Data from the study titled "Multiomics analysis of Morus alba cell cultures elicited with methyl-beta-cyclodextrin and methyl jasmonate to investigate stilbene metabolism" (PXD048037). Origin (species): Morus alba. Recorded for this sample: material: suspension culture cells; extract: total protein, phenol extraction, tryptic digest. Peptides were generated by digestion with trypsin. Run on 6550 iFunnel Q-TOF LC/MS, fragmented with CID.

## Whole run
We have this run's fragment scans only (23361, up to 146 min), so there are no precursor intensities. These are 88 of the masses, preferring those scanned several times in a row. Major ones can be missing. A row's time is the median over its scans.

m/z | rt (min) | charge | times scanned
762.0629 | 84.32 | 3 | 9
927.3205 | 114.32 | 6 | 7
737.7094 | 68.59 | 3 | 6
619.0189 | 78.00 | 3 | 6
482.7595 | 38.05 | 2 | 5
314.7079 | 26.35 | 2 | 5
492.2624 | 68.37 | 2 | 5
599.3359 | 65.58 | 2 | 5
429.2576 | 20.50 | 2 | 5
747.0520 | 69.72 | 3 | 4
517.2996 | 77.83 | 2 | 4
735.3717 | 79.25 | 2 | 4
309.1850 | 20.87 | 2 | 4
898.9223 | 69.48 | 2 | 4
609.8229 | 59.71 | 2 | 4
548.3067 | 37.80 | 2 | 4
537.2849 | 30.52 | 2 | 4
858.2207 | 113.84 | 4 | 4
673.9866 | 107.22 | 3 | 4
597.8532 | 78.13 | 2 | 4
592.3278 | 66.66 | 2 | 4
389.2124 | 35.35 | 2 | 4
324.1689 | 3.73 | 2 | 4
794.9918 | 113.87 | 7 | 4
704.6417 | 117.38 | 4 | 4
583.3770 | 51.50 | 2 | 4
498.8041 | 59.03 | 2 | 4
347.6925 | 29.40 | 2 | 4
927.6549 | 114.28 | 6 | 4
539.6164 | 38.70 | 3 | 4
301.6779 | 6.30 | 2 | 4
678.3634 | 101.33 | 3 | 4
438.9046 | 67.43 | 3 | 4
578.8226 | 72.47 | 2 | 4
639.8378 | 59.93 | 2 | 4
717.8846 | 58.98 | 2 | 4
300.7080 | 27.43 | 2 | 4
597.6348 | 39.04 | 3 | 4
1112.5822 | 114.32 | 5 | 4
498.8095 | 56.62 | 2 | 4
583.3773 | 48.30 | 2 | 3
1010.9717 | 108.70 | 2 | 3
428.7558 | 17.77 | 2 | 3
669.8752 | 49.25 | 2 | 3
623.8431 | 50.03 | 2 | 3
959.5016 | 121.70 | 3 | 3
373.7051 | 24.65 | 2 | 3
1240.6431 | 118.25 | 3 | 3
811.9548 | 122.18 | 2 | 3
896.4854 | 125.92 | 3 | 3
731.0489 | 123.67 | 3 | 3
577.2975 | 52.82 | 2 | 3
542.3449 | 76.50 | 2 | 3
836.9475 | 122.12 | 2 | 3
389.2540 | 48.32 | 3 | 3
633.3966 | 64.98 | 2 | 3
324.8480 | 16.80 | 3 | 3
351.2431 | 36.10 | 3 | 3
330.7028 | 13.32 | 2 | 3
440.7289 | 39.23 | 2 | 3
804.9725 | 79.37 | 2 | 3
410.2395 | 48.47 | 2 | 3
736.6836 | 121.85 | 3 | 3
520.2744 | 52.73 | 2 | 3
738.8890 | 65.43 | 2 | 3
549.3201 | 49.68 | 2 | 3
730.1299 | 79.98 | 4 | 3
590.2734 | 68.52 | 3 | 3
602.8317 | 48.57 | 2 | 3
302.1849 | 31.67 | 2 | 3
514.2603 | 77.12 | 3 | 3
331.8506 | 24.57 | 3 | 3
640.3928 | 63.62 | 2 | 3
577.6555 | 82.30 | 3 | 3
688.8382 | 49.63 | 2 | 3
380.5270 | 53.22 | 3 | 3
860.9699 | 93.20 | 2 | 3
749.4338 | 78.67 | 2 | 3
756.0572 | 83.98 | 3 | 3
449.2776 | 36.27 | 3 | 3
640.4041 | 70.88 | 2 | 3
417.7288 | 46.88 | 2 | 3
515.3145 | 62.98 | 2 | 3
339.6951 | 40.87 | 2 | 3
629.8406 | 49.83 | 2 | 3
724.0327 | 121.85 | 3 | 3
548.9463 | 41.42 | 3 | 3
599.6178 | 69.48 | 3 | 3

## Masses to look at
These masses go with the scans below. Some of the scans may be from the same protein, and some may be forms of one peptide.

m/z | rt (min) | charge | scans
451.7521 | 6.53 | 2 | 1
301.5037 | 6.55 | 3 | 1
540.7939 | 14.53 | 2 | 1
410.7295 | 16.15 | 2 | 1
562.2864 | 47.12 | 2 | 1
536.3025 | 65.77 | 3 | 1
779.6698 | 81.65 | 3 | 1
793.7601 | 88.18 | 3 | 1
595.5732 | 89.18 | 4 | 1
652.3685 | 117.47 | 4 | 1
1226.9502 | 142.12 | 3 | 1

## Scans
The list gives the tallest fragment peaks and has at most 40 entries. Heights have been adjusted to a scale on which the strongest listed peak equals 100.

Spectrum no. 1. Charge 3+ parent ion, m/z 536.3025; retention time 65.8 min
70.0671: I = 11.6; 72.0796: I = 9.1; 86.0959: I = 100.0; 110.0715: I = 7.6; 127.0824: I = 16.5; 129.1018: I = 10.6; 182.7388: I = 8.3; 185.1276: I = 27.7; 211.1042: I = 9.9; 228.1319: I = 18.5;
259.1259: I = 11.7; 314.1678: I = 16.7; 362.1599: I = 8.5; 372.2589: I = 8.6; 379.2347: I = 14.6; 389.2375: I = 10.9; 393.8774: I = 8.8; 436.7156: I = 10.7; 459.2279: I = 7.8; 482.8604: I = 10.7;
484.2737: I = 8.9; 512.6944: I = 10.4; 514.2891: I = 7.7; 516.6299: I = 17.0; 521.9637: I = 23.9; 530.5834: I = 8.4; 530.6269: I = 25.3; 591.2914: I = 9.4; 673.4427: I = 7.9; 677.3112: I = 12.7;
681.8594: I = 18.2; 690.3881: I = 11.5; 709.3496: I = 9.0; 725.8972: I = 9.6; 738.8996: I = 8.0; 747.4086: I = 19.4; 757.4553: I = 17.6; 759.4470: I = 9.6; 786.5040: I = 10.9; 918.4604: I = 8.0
Peak labels: 72.0796 (imm. V); 86.0959 (imm. L/I); 110.0715 (imm. H); 129.1018 (y1-H2O); 211.1042 (b2-NH3); 228.1319 (b2); 259.1259 (y2-NH3); 389.2375 (y3); 459.2279 (b8-NH3²⁺); 530.6269 (p-NH3³⁺); 681.8594 (y11-NH3²⁺); 690.3881 (y11²⁺); 738.8996 (y12-NH3²⁺); 747.4086 (y12²⁺); 786.5040 (y6)
Possible sequences:
  LNNQHDVLK(carb)LLEK (35%)
Source protein: Ankyrin repeat domain-containing protein 2 (L484_013768, W9QLS3, Morus notabilis), if the peptide is right

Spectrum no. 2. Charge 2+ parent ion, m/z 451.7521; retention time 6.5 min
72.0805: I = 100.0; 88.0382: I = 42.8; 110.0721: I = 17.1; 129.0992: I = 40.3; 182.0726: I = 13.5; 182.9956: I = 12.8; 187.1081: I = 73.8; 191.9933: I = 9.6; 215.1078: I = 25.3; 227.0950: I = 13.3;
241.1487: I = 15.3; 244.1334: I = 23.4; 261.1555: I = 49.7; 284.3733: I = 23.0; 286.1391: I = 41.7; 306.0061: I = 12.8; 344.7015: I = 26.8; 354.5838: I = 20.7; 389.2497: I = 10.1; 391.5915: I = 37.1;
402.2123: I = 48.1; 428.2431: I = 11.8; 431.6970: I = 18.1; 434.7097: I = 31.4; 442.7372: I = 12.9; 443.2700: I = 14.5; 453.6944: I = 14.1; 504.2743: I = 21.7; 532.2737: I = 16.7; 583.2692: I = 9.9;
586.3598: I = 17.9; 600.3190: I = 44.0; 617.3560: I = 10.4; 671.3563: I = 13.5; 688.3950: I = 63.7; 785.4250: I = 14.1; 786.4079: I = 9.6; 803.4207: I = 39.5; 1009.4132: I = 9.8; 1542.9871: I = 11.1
Peak labels: 72.0805 (imm. V); 88.0382 (imm. D); 187.1081 (a2); 244.1334 (y2-NH3); 261.1555 (y2); 286.1391 (b3); 344.7015 (y6²⁺); 389.2497 (y3); 402.2123 (y7²⁺); 442.7372 (p-H2O²⁺); 504.2743 (y4); 617.3560 (y5); 671.3563 (y6-NH3); 688.3950 (y6); 785.4250 (y7-H2O); 786.4079 (y7-NH3); 803.4207 (y7)
Possible sequences:
  VDALDKNK (99%)
Source protein: Ankyrin repeat domain-containing protein 2 (L484_013768, W9QLS3, Morus notabilis)

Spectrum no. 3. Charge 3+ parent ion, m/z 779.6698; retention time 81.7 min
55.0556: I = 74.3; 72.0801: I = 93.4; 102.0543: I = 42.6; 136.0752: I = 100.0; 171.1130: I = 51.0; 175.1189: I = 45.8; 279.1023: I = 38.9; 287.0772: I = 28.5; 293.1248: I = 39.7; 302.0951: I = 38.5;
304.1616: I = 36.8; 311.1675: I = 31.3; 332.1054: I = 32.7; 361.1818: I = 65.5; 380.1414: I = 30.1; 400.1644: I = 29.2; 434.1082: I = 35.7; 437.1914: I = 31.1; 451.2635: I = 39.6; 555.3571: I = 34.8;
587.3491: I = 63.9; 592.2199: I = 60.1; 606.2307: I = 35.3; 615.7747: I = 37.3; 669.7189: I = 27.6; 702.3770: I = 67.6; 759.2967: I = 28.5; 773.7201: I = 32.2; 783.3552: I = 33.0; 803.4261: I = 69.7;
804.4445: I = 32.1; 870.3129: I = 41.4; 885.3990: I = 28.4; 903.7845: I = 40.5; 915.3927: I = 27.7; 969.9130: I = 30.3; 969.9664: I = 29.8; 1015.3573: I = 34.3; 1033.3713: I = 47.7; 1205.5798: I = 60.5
Peak labels: 72.0801 (imm. V); 102.0543 (imm. E); 136.0752 (imm. Y); 171.1130 (int LG); 175.1189 (y1); 304.1616 (y2); 361.1818 (y3); 587.3491 (y5); 592.2199 (b5); 702.3770 (y6); 783.3552 (y14-NH3²⁺); 803.4261 (y7); 870.3129 (b7); 1015.3573 (b8-H2O); 1033.3713 (b8)
Possible sequences:
  GC(cam)C(cam)LTYDYVTDDATDLLGER (99%)
Source protein: Glycine-rich protein (L484_021067, W9R1K2, Morus notabilis)

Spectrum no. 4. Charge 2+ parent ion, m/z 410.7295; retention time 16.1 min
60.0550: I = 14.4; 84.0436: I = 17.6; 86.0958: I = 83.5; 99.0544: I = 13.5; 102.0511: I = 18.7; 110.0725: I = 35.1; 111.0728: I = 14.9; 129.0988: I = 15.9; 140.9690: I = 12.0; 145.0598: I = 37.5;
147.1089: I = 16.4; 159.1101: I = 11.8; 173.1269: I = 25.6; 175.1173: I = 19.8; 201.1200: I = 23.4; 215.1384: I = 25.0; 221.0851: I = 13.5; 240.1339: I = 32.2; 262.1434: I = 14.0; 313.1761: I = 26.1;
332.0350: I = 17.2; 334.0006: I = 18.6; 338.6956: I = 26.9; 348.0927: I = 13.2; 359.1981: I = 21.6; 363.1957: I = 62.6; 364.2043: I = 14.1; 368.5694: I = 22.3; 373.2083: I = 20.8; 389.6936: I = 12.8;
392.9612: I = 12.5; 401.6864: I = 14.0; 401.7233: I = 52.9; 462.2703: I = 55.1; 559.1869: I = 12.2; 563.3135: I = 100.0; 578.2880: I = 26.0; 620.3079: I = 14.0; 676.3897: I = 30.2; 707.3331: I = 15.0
Peak labels: 86.0958 (imm. L/I); 145.0598 (b1); 173.1269 (int TV-CO); 175.1173 (y1); 201.1200 (int TV); 215.1384 (int LT); 240.1339 (b2-H2O); 338.6956 (y6²⁺); 359.1981 (b3); 363.1957 (y3); 401.7233 (p-H2O²⁺); 462.2703 (y4); 563.3135 (y5); 676.3897 (y6)
Possible sequences:
  (carb)-TLTVSTR (90%)
Source protein: Zinc finger CCCH domain-containing protein 30 (L484_006954, W9QSN9, Morus notabilis)

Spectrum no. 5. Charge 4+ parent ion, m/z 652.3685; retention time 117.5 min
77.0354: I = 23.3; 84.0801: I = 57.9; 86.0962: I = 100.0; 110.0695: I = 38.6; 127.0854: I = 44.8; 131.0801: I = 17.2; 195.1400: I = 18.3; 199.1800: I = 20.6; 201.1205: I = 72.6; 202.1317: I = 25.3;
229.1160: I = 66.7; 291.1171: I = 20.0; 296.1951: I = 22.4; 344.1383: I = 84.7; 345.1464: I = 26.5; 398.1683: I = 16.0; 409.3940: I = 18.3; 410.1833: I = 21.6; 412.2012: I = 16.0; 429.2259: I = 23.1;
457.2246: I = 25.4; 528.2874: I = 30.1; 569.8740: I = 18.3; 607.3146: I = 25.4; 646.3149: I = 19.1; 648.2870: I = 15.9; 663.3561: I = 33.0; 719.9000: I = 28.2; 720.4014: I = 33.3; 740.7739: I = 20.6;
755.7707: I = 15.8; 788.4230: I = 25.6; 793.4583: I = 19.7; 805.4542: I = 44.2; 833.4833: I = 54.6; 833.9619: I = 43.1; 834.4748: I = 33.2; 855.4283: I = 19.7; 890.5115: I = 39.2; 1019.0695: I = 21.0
Peak labels: 84.0801 (imm. K-NH3); 86.0962 (imm. L/I); 110.0695 (imm. H); 201.1205 (a2); 229.1160 (b2); 344.1383 (b3); 457.2246 (b4); 528.2874 (b10²⁺); 663.3561 (y12²⁺); 719.9000 (y13²⁺); 720.4014 (y13²⁺ 13C); 793.4583 (y22³⁺); 855.4283 (y8-NH3); 1019.0695 (y19²⁺)
Possible sequences:
  DLDLISK(carb)LGGLLISRPVDSSLSHK (35%)
Source protein: Glycine-rich protein (L484_021067, W9R1K2, Morus notabilis), if the peptide is right

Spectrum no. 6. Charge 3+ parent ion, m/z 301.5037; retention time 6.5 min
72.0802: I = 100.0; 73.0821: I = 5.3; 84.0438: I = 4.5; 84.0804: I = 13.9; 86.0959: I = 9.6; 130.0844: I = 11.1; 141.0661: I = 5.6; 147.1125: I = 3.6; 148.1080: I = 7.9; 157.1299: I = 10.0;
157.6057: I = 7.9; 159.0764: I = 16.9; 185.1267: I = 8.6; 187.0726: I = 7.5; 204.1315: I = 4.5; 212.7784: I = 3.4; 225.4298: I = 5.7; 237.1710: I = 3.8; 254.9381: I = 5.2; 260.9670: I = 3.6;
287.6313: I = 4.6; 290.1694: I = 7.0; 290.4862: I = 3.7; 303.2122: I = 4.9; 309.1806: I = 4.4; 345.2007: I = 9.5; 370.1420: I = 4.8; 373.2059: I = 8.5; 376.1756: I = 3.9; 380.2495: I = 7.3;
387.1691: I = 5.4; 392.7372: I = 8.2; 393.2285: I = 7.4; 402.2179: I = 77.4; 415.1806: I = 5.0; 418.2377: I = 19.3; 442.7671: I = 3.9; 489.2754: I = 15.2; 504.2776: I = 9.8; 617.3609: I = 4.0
The same neutral mass as scan 2, at another charge and at about the same time. Recurring here: that scan's y4, y5 and y7²⁺.
Peak labels: 72.0802 (imm. V); 73.0821 (imm. V 13C); 84.0804 (imm. K-NH3); 86.0959 (imm. L/I); 130.0844 (y1-NH3); 147.1125 (y1); 159.0764 (int DA-CO); 185.1267 (int AL); 187.0726 (int DA); 309.1806 (y5²⁺); 402.2179 (y7²⁺); 415.1806 (int DALD); 504.2776 (y4); 617.3609 (y5)
Possible sequences:
  VDALDKNK (85%)
Source protein: Ankyrin repeat domain-containing protein 2 (L484_013768, W9QLS3, Morus notabilis)

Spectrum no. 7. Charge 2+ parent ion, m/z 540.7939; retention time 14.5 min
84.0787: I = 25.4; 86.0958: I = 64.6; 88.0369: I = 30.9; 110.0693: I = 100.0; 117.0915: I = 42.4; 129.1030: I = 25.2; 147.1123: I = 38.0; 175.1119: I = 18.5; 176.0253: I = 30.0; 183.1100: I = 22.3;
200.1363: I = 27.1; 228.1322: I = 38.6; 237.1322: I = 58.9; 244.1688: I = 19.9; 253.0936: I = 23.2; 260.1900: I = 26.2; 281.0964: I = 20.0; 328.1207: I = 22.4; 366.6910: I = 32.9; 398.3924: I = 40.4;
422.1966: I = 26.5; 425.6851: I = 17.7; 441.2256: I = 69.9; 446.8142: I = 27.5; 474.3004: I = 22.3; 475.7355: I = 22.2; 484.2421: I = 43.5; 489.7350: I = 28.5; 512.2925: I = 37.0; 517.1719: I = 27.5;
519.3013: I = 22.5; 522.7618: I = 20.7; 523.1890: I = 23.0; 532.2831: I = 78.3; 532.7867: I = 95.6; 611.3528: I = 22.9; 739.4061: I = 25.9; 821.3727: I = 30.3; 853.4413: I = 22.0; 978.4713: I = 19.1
Peak labels: 86.0958 (imm. L/I); 110.0693 (imm. H); 129.1030 (y1-H2O); 147.1123 (y1); 200.1363 (a2); 228.1322 (b2); 474.3004 (y4); 475.7355 (y8-NH3²⁺); 484.2421 (y8²⁺); 532.2831 (p-NH3²⁺); 532.7867 (p-NH3²⁺ 13C); 611.3528 (y5); 739.4061 (y6); 853.4413 (y7)
Possible sequences:
  LNNQHDVLK (99%)
Source protein: Ankyrin repeat domain-containing protein 2 (L484_013768, W9QLS3, Morus notabilis)

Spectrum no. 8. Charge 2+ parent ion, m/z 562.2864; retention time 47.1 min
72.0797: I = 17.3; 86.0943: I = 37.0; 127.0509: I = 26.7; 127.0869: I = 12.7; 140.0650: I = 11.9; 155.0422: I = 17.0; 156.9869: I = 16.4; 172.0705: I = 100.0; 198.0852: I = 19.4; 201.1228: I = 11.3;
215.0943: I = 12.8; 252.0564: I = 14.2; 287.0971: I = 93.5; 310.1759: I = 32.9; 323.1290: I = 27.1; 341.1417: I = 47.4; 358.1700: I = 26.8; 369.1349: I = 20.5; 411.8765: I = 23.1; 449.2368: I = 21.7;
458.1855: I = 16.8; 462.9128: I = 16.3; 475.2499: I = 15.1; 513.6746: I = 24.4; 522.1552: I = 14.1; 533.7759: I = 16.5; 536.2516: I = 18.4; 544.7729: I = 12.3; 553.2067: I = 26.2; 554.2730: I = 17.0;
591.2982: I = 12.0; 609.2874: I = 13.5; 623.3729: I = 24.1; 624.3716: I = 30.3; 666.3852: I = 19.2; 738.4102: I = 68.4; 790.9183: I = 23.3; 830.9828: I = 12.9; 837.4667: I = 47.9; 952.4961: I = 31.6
Peak labels: 72.0797 (imm. V); 86.0943 (imm. L/I); 155.0422 (b2-NH3); 172.0705 (b2); 201.1228 (int LS); 287.0971 (b3); 310.1759 (y2); 369.1349 (b4-NH3); 533.7759 (y9²⁺); 623.3729 (y5); 738.4102 (y6); 837.4667 (y7); 952.4961 (y8)
Possible sequences:
  GNDVDLSLYK (75%)

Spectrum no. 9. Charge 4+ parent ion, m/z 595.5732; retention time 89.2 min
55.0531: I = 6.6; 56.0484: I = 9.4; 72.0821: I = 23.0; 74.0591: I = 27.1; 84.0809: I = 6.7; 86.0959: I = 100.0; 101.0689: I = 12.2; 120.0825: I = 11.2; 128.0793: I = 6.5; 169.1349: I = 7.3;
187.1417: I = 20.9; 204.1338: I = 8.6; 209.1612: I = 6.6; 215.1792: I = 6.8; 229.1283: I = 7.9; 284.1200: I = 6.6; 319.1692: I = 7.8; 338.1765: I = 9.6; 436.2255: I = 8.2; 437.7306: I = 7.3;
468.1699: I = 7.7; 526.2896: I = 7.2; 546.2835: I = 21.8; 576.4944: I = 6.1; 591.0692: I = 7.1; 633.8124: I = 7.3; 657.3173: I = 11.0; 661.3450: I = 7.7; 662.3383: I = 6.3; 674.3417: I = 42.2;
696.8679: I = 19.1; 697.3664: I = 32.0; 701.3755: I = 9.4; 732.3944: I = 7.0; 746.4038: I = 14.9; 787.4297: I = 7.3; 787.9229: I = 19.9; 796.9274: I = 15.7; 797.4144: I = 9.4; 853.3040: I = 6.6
Peak labels: 72.0821 (imm. V); 74.0591 (y1²⁺); 84.0809 (imm. K-NH3); 86.0959 (imm. L/I); 204.1338 (y2); 436.2255 (y8-NH3²⁺); 546.2835 (y5); 591.0692 (p-H2O⁴⁺); 657.3173 (y6-NH3); 661.3450 (b12²⁺); 674.3417 (y6); 696.8679 (b13²⁺); 697.3664 (b13²⁺ 13C); 701.3755 (b6); 746.4038 (b14²⁺); 787.4297 (y7); 787.9229 (b15-H2O²⁺); 796.9274 (b15²⁺); 797.4144 (b7-NH3)
Possible sequences:
  KEC(cam)VALLLEHGAAVTLQNLDGK (90%)
Source protein: Ankyrin repeat domain-containing protein 2 (L484_013768, W9QLS3, Morus notabilis)

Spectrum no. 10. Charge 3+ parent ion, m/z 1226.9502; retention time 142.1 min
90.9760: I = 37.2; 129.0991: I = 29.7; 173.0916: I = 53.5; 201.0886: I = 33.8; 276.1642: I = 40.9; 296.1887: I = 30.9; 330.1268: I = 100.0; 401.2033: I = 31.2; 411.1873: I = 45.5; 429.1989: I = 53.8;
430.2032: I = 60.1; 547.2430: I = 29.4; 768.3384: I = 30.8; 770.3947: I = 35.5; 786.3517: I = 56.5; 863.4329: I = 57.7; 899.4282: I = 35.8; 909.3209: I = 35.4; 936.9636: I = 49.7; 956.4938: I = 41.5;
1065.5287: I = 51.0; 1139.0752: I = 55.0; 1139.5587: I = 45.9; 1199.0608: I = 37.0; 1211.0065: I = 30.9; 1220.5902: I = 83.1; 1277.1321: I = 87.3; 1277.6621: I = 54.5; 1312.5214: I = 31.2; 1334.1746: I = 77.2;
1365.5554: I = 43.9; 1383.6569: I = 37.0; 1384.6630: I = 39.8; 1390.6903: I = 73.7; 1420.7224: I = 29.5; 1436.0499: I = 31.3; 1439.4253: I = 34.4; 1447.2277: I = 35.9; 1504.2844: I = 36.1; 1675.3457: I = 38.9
Peak labels: 173.0916 (a2); 201.0886 (b2); 276.1642 (y2); 330.1268 (b3); 401.2033 (a4); 411.1873 (b4-H2O); 429.1989 (b4); 768.3384 (b7-H2O); 786.3517 (b7); 863.4329 (y15²⁺); 899.4282 (b8); 936.9636 (y16²⁺); 956.4938 (y8); 1065.5287 (y19²⁺); 1139.0752 (y20²⁺); 1220.5902 (y21²⁺); 1277.1321 (y22²⁺); 1383.6569 (y12); 1384.6630 (y12 13C); 1390.6903 (y24²⁺); 1447.2277 (y25²⁺); 1675.3457 (y29²⁺)
Possible sequences:
  EAEVEDLLNLLYFGSLFDVKPQSDFTSTMLTR (90%)
Source protein: Glycine-rich protein (L484_021067, W9R1K2, Morus notabilis)

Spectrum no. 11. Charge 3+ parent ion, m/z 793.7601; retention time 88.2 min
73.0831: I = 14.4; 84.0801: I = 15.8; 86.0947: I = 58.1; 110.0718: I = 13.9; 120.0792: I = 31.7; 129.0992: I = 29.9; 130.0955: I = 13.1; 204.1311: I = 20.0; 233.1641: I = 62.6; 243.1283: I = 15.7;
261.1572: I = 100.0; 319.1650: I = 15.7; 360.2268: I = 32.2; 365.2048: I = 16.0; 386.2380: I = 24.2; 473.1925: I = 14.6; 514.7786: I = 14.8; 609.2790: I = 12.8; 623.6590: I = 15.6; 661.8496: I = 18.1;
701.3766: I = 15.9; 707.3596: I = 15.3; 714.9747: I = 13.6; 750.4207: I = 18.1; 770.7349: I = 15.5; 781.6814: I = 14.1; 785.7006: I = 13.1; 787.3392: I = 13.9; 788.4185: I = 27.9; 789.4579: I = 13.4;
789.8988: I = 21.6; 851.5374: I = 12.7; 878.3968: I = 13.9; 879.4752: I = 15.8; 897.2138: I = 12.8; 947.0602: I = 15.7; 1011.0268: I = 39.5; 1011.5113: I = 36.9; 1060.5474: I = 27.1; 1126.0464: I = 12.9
Peak labels: 84.0801 (imm. K-NH3); 86.0947 (imm. L/I); 110.0718 (imm. H); 204.1311 (y2); 319.1650 (y3); 701.3766 (b6); 788.4185 (b15-NH3²⁺)
Possible sequences:
  KEC(cam)VALLLEHGAAVTLQNLDGK (60%)
Source protein: Ankyrin repeat domain-containing protein 2 (L484_013768, W9QLS3, Morus notabilis), if the peptide is right

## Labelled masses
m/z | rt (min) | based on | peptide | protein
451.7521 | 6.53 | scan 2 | VDALDKNK | Ankyrin repeat domain-containing protein 2 (W9QLS3)
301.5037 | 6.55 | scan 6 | VDALDKNK | Ankyrin repeat domain-containing protein 2 (W9QLS3)
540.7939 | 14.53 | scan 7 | LNNQHDVLK | Ankyrin repeat domain-containing protein 2 (W9QLS3)
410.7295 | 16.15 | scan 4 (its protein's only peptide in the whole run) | (carb)-TLTVSTR | Zinc finger CCCH domain-containing protein 30 (W9QSN9) (rests on one peptide)
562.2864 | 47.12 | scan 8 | GNDVDLSLYK (uncertain) | -
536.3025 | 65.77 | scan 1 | LNNQHDVLK(carb)LLEK (only a guess) | Ankyrin repeat domain-containing protein 2 (W9QLS3), if the peptide is right
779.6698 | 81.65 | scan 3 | GC(cam)C(cam)LTYDYVTDDATDLLGER | Glycine-rich protein (W9R1K2)
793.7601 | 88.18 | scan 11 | KEC(cam)VALLLEHGAAVTLQNLDGK (uncertain) | Ankyrin repeat domain-containing protein 2 (W9QLS3), if the peptide is right
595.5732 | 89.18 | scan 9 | KEC(cam)VALLLEHGAAVTLQNLDGK | Ankyrin repeat domain-containing protein 2 (W9QLS3)
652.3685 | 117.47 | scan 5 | DLDLISK(carb)LGGLLISRPVDSSLSHK (only a guess) | Glycine-rich protein (W9R1K2), if the peptide is right
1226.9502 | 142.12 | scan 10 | EAEVEDLLNLLYFGSLFDVKPQSDFTSTMLTR | Glycine-rich protein (W9R1K2)

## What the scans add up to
- Scans 2, 6, 7 and 9: 3 peptides of Ankyrin repeat domain-containing protein 2 (L484_013768, W9QLS3, Morus notabilis). These scans cover residues 365-372, 385-406 and 414-422 of its 430 residues. Scans 1 and 11 may belong here too.
- Scans 3 and 10: 2 peptides of Glycine-rich protein (L484_021067, W9R1K2, Morus notabilis). These scans cover residues 113-144 and 149-168 of its 458 residues. Scan 5 may belong here too.